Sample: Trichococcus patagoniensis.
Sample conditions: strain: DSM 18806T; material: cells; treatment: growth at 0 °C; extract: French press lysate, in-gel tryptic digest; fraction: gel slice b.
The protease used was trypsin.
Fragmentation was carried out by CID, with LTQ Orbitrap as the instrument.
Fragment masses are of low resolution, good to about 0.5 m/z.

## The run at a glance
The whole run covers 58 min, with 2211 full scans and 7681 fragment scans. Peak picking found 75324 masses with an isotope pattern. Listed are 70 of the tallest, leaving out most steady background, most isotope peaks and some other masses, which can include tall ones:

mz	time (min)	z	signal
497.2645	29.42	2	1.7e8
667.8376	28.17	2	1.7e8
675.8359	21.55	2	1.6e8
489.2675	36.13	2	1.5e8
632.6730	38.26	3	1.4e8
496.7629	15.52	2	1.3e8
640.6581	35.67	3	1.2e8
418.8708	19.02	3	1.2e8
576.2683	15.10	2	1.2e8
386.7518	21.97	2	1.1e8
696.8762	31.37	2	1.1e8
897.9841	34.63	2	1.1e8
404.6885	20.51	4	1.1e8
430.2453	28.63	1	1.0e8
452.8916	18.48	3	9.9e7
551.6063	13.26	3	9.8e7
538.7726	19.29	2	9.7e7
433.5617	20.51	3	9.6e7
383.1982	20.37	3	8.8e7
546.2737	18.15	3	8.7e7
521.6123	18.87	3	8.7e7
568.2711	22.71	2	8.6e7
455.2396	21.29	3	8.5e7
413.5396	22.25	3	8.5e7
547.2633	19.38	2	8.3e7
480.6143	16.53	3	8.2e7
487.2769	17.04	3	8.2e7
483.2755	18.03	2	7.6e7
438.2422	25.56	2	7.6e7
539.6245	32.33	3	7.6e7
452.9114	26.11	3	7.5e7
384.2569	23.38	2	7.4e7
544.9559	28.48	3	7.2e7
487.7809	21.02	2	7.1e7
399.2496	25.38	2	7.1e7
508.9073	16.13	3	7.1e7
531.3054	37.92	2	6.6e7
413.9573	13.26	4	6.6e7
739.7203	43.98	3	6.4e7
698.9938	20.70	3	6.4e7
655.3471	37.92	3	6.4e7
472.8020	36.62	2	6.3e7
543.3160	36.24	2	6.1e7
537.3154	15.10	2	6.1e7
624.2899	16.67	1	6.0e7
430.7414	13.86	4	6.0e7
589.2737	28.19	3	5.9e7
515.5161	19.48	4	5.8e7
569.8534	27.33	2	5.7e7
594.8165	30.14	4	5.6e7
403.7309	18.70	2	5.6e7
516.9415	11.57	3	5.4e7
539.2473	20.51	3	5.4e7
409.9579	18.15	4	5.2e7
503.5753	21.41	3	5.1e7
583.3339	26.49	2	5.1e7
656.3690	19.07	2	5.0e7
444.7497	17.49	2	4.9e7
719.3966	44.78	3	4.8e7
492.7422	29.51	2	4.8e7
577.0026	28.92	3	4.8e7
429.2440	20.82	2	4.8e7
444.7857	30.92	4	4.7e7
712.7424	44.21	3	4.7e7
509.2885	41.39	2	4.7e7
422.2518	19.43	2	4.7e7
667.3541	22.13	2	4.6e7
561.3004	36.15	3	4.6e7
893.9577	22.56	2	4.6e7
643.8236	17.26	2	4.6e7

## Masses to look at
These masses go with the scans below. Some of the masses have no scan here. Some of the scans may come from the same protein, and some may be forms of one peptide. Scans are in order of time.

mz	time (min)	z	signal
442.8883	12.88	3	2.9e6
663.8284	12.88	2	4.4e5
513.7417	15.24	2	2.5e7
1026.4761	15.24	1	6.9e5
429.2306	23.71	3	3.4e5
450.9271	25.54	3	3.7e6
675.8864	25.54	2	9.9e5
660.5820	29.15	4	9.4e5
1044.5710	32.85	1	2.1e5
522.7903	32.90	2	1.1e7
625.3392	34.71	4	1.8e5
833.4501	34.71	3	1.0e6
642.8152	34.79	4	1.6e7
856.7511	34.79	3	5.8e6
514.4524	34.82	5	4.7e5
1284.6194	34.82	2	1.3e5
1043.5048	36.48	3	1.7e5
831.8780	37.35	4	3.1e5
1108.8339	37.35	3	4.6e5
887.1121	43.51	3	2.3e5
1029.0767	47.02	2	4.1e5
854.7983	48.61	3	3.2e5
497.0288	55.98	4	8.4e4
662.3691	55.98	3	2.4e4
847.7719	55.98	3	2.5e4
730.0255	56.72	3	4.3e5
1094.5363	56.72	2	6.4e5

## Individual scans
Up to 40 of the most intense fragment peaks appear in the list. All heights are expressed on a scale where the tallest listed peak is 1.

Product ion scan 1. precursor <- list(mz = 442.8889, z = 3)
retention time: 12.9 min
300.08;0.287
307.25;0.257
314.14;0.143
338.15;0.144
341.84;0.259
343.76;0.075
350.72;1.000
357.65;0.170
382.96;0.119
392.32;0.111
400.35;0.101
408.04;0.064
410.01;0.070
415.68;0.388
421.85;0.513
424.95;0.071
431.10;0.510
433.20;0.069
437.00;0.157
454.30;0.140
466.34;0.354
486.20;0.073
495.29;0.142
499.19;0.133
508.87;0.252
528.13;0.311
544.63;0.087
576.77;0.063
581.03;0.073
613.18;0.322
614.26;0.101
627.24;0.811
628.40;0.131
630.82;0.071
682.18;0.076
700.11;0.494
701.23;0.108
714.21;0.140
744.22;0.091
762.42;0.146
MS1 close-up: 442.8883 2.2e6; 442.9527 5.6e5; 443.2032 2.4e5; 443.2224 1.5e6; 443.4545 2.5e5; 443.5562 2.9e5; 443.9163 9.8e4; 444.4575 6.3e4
Top hit: LREEVSM[+15.9949]QYR (99%)
Protein: Formate acetyltransferase (C8U37_10680, A0A2T5IM95)
Annotation: 350.72 -> y5++, 627.24 -> b5, 431.10 -> b7++, 700.11 -> y5, 466.34 -> y3, 613.18 -> y4, 528.13 -> b4, 307.25 -> y4++, 357.65 -> b6++, 437.00 -> parent-H2O+++, 338.15 -> y2, 314.14 -> b5++, 495.29 -> b8++, 714.21 -> b6, 628.40 -> b5 isotope, 701.23 -> y5 isotope, 400.35 -> y6++, 614.26 -> y4 isotope, 682.18 -> y5-H2O, 486.20 -> b8-H2O++, 576.77 -> b9++

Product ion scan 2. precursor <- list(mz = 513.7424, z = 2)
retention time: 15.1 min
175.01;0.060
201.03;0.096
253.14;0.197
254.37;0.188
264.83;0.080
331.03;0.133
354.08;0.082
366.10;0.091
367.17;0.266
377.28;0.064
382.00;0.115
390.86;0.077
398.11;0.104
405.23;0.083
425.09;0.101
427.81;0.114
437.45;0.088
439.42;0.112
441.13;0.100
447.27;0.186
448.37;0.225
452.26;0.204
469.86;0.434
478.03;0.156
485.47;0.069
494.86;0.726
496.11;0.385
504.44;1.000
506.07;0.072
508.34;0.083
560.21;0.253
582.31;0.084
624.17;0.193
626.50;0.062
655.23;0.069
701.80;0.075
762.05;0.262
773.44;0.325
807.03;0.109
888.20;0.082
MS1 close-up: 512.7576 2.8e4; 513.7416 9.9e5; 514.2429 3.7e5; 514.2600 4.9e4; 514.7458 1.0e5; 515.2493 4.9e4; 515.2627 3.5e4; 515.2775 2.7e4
Top hit: TYTEEDIR (85%)
Protein: Formate acetyltransferase (C8U37_10680, A0A2T5IM95)
Annotation: 504.44 -> parent-H2O++, 494.86 -> b4, 762.05 -> y6, 624.17 -> b5, 331.03 -> y5++, 366.10 -> b3, 264.83 -> b2, 175.01 -> y1

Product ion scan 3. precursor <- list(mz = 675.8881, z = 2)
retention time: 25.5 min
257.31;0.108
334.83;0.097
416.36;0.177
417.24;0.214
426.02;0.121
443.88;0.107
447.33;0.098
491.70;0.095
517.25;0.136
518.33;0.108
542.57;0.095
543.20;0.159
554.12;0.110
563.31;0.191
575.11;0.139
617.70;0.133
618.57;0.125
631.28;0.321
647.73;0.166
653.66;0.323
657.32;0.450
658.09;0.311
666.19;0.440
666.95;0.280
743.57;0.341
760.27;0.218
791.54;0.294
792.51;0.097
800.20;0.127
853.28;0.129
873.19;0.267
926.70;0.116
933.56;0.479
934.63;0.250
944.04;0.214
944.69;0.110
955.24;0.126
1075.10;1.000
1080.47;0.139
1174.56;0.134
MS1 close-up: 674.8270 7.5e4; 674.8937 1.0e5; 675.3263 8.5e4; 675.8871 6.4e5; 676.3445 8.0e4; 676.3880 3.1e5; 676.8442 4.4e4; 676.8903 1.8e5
Top hit: VSGYALELAKATK (99%)
Protein: Formate acetyltransferase (C8U37_10680, A0A2T5IM95)
Annotation: 631.28 -> y6, 873.19 -> y8, 760.27 -> y7, 554.12 -> y10++, 447.33 -> y4

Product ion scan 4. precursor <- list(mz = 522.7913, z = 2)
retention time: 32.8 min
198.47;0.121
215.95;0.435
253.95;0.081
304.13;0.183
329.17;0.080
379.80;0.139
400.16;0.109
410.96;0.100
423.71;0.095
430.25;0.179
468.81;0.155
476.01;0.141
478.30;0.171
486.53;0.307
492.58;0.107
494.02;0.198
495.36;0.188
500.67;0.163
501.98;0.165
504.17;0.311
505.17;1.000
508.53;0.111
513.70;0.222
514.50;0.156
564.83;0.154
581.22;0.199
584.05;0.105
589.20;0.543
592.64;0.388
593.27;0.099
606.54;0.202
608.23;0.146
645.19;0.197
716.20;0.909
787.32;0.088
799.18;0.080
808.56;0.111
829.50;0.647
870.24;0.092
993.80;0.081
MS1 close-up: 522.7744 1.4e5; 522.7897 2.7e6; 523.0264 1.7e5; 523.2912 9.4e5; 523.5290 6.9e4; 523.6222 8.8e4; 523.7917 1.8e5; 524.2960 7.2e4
Top hit: SQIADLLER (99%)
Protein: Formate acetyltransferase (C8U37_10680, A0A2T5IM95)
Annotation: 716.20 -> y6, 829.50 -> y7, 215.95 -> b2, 513.70 -> parent-H2O++, 645.19 -> y5, 304.13 -> y2, 400.16 -> b4, 870.24 -> b8, 329.17 -> b3

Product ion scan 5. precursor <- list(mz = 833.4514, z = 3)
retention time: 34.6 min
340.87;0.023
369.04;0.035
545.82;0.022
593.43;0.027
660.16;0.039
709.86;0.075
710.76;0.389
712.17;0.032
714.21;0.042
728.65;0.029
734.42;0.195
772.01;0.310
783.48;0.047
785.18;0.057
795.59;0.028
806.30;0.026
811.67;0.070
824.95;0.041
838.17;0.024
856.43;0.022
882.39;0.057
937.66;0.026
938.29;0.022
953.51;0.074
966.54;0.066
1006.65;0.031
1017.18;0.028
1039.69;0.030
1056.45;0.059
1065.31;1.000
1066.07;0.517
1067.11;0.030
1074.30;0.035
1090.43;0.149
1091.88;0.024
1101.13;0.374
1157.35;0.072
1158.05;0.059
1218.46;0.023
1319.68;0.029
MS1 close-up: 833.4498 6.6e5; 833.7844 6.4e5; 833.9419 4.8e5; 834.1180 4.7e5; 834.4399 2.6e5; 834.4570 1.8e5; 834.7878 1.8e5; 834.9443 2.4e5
Top hit: LAIAPTGSISYVNETSASLHPITR (90%)
Protein: Ribonucleoside-diphosphate reductase (C8U37_12321, A0A2T5IBP2)
Annotation: 1065.31 -> y20++, 710.76 -> y20+++, 1101.13 -> y21++, 772.01 -> y22+++, 734.42 -> y21+++, 1157.35 -> y22++, 966.54 -> y18++, 369.04 -> b4, 1074.30 -> b11, 1017.18 -> y19++

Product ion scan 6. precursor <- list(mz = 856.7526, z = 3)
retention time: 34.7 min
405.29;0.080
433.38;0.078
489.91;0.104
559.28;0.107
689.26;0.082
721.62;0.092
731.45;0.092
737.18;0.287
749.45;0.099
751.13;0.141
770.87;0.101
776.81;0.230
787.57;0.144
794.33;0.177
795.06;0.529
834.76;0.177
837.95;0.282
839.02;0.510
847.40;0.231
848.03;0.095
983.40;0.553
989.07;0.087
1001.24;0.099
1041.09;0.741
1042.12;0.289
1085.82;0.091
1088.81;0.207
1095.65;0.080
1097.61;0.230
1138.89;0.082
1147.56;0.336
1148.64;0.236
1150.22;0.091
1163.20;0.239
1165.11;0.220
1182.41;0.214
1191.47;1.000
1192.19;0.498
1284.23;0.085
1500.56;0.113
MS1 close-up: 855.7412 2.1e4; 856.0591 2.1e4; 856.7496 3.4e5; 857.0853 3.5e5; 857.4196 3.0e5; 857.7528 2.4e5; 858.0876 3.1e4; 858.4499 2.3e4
Top hit: SVSTIDFEDVKDGSSYTWAVHPK (90%)
Protein: Formate acetyltransferase (C8U37_10680, A0A2T5IM95)
Annotation: 1191.47 -> y21++, 1041.09 -> y18++, 983.40 -> y17++, 795.06 -> y21+++, 1147.56 -> y20++, 737.18 -> y6, 1163.20 -> b21++, 1097.61 -> y19++

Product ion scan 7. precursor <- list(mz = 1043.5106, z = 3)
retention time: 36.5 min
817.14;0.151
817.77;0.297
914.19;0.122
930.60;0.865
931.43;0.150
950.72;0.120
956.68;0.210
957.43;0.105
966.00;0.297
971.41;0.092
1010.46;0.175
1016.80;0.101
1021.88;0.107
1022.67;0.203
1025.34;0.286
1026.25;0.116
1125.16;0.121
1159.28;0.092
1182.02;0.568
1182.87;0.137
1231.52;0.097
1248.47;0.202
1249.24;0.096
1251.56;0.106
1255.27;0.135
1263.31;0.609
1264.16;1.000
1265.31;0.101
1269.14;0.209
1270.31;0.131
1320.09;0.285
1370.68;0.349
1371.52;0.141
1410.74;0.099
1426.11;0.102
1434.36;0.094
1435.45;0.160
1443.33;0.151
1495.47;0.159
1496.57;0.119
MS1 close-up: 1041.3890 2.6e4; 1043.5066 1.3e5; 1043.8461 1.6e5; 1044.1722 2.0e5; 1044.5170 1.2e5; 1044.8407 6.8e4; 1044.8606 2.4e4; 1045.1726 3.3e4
Top hit: FLQTLYNM[+15.9949]GNAPEPNMTLM[+31.9898]WNEKLPK (15%); FLQTLYNM[+15.9949]GNAPEPNM[+31.9898]TLMWNEKLPK (15%); FLQTLYNM[+15.9949]GNAPEPNMTLMW[+31.9898]NEKLPK (5%)
These differ only in where the modification sits.
Protein: Formate acetyltransferase (C8U37_10680, A0A2T5IM95), if the peptide is right
Annotation (first sequence): 930.60 -> y15++, 1263.31 -> y21++, 1182.02 -> y20++, 1370.68 -> y23++, 966.00 -> y16++, 1320.09 -> y22++, 1022.67 -> y17++, 1495.47 -> b13, 817.14 -> y13++, 1443.33 -> b24++, 914.19 -> y7, 1125.16 -> y19++, 1496.57 -> b13 isotope

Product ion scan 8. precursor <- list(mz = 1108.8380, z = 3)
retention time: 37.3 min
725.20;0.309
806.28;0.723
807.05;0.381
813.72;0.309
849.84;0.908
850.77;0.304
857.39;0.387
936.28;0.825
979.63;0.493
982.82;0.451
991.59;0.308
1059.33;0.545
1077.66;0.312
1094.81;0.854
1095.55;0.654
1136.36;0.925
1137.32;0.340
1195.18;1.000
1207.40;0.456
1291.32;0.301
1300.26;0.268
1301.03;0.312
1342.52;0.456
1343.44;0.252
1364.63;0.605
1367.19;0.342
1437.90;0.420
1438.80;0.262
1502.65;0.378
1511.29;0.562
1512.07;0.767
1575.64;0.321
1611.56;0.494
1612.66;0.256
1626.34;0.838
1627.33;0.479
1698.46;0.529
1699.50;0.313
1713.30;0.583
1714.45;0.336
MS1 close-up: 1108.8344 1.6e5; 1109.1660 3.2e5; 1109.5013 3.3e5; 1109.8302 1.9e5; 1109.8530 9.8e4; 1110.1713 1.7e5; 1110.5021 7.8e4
Top hit: HYYGSNDVSIAC[+57.0215]C[+57.0215]VSPTAGDTGSSIQFFGAR (90%)
Protein: Formate acetyltransferase (C8U37_10680, A0A2T5IM95)
Annotation: 1195.18 -> y23++, 1136.36 -> b10, 849.84 -> y17++, 1094.81 -> y21++, 1626.34 -> b14, 936.28 -> b8, 806.28 -> y16++, 1364.63 -> b26++, 1511.29 -> b28++, 1059.33 -> y20++, 1698.46 -> y17, 1611.56 -> y16, 979.63 -> y19++, 1627.33 -> b14 isotope, 1342.52 -> y13, 1207.40 -> b11, 1437.90 -> b27++, 857.39 -> b15++, 1367.19 -> b12, 1137.32 -> b10 isotope, 1575.64 -> b30++, 1699.50 -> y17 isotope, 1077.66 -> b20++, 813.72 -> b14++, 725.20 -> y6, 991.59 -> b18++, 1300.26 -> b25++, 1612.66 -> y16 isotope, 1343.44 -> y13 isotope

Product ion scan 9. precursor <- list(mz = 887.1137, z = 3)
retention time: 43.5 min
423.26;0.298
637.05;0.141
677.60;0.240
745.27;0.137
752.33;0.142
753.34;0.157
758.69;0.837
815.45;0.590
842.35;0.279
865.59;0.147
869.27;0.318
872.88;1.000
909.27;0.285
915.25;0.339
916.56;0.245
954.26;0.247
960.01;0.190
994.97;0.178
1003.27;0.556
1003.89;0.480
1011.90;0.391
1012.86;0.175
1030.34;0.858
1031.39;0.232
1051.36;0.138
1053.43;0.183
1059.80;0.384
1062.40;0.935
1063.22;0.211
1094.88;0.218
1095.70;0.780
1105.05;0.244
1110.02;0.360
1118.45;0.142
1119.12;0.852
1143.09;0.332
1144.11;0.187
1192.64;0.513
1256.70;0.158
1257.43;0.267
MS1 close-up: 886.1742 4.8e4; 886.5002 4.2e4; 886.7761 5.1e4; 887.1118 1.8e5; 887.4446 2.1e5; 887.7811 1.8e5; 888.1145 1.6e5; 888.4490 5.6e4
Top hit: SKVIDGLEPITAEYLDYDTLM[+15.9949]EK (99%)
Protein: Formate acetyltransferase (C8U37_10680, A0A2T5IM95)
Annotation: 872.88 -> b16++, 1062.40 -> b19++, 1030.34 -> y8, 1119.12 -> b20++, 758.69 -> b14++, 815.45 -> b15++, 1192.64 -> b21++, 1011.90 -> b18++, 1110.02 -> b20-H2O++, 915.25 -> y7, 423.26 -> y3, 909.27 -> y15++, 842.35 -> b8, 1257.43 -> b22++, 954.26 -> b17++, 677.60 -> b13++, 1031.39 -> y8 isotope, 1053.43 -> b19-H2O++, 752.33 -> y6, 637.05 -> y5

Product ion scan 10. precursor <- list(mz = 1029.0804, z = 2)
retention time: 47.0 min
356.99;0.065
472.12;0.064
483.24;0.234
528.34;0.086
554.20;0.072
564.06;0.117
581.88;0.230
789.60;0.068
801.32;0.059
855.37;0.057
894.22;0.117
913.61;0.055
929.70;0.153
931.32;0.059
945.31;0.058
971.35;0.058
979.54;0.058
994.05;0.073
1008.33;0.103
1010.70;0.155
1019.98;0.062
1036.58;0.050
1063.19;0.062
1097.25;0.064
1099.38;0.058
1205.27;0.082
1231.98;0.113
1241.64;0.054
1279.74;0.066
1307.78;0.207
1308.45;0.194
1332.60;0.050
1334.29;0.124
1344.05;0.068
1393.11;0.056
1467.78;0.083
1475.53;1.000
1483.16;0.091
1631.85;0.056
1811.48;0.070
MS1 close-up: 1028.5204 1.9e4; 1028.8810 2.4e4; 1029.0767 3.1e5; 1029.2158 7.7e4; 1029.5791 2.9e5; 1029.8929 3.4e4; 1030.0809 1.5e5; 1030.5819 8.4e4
Top hit: VVAGVGVPQITAIYDAASVAR (90%)
Protein: Inosine-5'-monophosphate dehydrogenase (guaB, A0A2T5IIF9)
Annotation: 1475.53 -> y14, 483.24 -> b6, 581.88 -> b7, 929.70 -> y19++, 894.22 -> y18++, 564.06 -> b7-H2O, 1205.27 -> b13, 554.20 -> a7, 1019.98 -> parent-H2O++, 979.54 -> y20++

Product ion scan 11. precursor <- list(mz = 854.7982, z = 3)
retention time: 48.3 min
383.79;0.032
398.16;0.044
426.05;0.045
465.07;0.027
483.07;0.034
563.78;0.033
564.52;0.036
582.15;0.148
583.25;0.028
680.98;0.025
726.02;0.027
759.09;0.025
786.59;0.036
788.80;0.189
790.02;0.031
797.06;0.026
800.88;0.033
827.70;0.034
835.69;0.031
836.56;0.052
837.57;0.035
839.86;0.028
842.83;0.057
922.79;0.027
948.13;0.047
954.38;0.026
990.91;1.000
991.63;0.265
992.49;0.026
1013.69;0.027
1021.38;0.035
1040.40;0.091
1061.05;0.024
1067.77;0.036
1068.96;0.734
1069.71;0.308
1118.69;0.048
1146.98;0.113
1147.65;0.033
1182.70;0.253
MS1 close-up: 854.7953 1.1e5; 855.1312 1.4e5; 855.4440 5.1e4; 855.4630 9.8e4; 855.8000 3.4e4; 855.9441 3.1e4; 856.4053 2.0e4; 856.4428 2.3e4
Compared with scan 10, this peptide measures about 505.23 Da heavier. The peaks in common include that scan's b6 and b7. Shifted by that mass, divided by the ion's charge: scan 10's y18++ to 1146.98 (y22++ here), y19++ to 1182.70 (y23++ here).
Top hit: VVAGVGVPQITAIYDAASVAREYGR (90%)
Protein: Inosine-5'-monophosphate dehydrogenase (guaB, A0A2T5IIF9)
Annotation: 990.91 -> y18++, 1068.96 -> y20++, 1182.70 -> y23++, 788.80 -> y23+++, 582.15 -> b7, 1146.98 -> y22++, 1040.40 -> y19++, 1118.69 -> y21++, 426.05 -> b5, 1021.38 -> b11, 483.07 -> b6, 583.25 -> b7 isotope, 465.07 -> b6-H2O

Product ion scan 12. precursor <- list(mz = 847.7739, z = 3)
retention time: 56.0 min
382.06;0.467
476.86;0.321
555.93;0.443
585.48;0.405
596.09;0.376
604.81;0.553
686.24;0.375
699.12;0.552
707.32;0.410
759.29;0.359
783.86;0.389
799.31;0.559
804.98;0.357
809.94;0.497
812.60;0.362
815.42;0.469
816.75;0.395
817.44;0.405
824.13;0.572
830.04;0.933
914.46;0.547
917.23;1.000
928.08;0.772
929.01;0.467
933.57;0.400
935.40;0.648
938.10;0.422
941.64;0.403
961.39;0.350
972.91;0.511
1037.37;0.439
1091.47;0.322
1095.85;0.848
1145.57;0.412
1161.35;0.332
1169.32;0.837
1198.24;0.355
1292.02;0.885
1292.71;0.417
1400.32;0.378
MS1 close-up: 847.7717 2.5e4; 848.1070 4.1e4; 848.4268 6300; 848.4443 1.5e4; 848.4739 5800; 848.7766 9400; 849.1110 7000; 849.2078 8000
Top hit: ALGKESDVQIENLTMLLDGYFGK (90%)
Protein: Formate acetyltransferase (C8U37_10680, A0A2T5IM95)
Annotation: 1095.85 -> b20++, 799.31 -> y7, 815.42 -> b15++, 686.24 -> y6, 1198.24 -> b22++

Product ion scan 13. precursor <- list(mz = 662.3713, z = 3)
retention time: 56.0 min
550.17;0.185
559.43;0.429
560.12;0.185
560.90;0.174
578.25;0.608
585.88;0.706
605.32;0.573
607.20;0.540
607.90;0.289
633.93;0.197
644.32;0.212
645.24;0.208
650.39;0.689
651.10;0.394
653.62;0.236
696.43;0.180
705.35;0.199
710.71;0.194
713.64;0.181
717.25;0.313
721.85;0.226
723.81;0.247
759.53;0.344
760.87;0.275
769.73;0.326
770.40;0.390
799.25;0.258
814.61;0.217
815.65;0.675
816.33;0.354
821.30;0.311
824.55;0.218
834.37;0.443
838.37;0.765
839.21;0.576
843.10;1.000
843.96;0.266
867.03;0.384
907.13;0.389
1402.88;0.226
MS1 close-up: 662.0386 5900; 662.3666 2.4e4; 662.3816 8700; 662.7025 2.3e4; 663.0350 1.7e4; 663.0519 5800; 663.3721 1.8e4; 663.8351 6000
Top hit: ATKSQIADLLERVIHGSF (99%)
Protein: Formate acetyltransferase (C8U37_10680, A0A2T5IM95)
Annotation: 843.10 -> y15++, 838.37 -> b15++, 585.88 -> y10++ or b11++, 815.65 -> y7 or b8, 605.32 -> y16+++, 559.43 -> b15+++, 770.40 -> b14++, 907.13 -> y16++, 867.03 -> b16++, 760.87 -> b14-H2O++, 799.25 -> y14++, 560.12 -> y5, 713.64 -> b13++

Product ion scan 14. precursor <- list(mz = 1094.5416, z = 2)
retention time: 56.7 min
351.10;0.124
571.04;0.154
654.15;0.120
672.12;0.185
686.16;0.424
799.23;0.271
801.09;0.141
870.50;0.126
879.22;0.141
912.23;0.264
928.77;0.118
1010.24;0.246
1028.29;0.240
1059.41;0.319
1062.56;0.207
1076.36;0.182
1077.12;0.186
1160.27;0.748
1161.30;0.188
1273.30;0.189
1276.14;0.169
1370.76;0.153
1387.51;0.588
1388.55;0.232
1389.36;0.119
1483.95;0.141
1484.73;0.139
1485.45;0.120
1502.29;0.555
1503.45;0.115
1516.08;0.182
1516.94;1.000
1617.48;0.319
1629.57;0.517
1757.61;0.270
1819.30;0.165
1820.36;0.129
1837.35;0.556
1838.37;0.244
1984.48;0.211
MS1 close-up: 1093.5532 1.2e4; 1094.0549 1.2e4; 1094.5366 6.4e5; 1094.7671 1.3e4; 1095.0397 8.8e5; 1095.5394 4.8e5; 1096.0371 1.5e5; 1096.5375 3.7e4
Top hit: ESDVQIENLTM[+15.9949]LLDGYFGK (99%)
Protein: Formate acetyltransferase (C8U37_10680, A0A2T5IM95)
Annotation: 1516.94 -> y13, 1160.27 -> y10, 1387.51 -> y12, 1502.29 -> b13, 1629.57 -> y14, 686.16 -> y6, 1617.48 -> b14, 1059.41 -> y9, 799.23 -> y7, 1757.61 -> y15, 912.23 -> y8, 1010.24 -> b9-H2O, 1028.29 -> b9, 1388.55 -> y12 isotope, 1984.48 -> b17, 1273.30 -> y11, 1161.30 -> y10 isotope, 672.12 -> b6, 1276.14 -> b11, 571.04 -> y5, 801.09 -> b7, 879.22 -> y15++, 351.10 -> y3, 1485.45 -> b13-NH3, 654.15 -> b6-H2O, 928.77 -> y16++, 1503.45 -> b13 isotope

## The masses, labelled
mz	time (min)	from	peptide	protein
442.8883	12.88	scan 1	LREEVSM[+15.9949]QYR	Formate acetyltransferase (A0A2T5IM95)
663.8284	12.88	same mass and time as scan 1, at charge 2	LREEVSM[+15.9949]QYR	Formate acetyltransferase (A0A2T5IM95)
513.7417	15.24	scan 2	TYTEEDIR	Formate acetyltransferase (A0A2T5IM95)
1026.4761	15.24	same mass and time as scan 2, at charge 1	TYTEEDIR	Formate acetyltransferase (A0A2T5IM95)
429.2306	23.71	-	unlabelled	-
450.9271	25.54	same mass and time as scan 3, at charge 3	VSGYALELAKATK	Formate acetyltransferase (A0A2T5IM95)
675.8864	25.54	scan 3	VSGYALELAKATK	Formate acetyltransferase (A0A2T5IM95)
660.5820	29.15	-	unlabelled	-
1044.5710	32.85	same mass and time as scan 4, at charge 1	SQIADLLER	Formate acetyltransferase (A0A2T5IM95)
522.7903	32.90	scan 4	SQIADLLER	Formate acetyltransferase (A0A2T5IM95)
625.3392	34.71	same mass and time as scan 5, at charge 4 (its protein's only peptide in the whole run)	LAIAPTGSISYVNETSASLHPITR	Ribonucleoside-diphosphate reductase (A0A2T5IBP2) (rests on one peptide)
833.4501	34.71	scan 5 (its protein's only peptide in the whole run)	LAIAPTGSISYVNETSASLHPITR	Ribonucleoside-diphosphate reductase (A0A2T5IBP2) (rests on one peptide)
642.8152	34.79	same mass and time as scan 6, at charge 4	SVSTIDFEDVKDGSSYTWAVHPK	Formate acetyltransferase (A0A2T5IM95)
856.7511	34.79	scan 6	SVSTIDFEDVKDGSSYTWAVHPK	Formate acetyltransferase (A0A2T5IM95)
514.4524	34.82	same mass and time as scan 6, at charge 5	SVSTIDFEDVKDGSSYTWAVHPK	Formate acetyltransferase (A0A2T5IM95)
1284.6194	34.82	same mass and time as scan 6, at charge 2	SVSTIDFEDVKDGSSYTWAVHPK	Formate acetyltransferase (A0A2T5IM95)
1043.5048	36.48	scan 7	FLQTLYNM[+15.9949]GNAPEPNMTLM[+31.9898]WNEKLPK (only a guess)	Formate acetyltransferase (A0A2T5IM95), if the peptide is right
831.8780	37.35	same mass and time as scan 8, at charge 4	HYYGSNDVSIAC[+57.0215]C[+57.0215]VSPTAGDTGSSIQFFGAR	Formate acetyltransferase (A0A2T5IM95)
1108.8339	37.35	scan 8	HYYGSNDVSIAC[+57.0215]C[+57.0215]VSPTAGDTGSSIQFFGAR	Formate acetyltransferase (A0A2T5IM95)
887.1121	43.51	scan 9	SKVIDGLEPITAEYLDYDTLM[+15.9949]EK	Formate acetyltransferase (A0A2T5IM95)
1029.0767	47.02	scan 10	VVAGVGVPQITAIYDAASVAR	guaB
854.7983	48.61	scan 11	VVAGVGVPQITAIYDAASVAREYGR	guaB
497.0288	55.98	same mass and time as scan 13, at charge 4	ATKSQIADLLERVIHGSF	Formate acetyltransferase (A0A2T5IM95)
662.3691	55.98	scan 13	ATKSQIADLLERVIHGSF	Formate acetyltransferase (A0A2T5IM95)
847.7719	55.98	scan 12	ALGKESDVQIENLTMLLDGYFGK	Formate acetyltransferase (A0A2T5IM95)
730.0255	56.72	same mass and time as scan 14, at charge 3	ESDVQIENLTM[+15.9949]LLDGYFGK	Formate acetyltransferase (A0A2T5IM95)
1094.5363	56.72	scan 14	ESDVQIENLTM[+15.9949]LLDGYFGK	Formate acetyltransferase (A0A2T5IM95)

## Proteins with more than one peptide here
- Scans 1, 2, 3, 4, 6, 8, 9, 12, 13 and 14: 10 peptides of Formate acetyltransferase (C8U37_10680, A0A2T5IM95). These scans cover residues 201-218, 397-427, 448-470, 651-696 and 729-756 of its 756 residues. Scan 7 may belong here too.
- Scans 10 and 11: 2 peptides of Inosine-5'-monophosphate dehydrogenase (guaB, A0A2T5IIF9). These scans cover residues 314-338 of its 494 residues.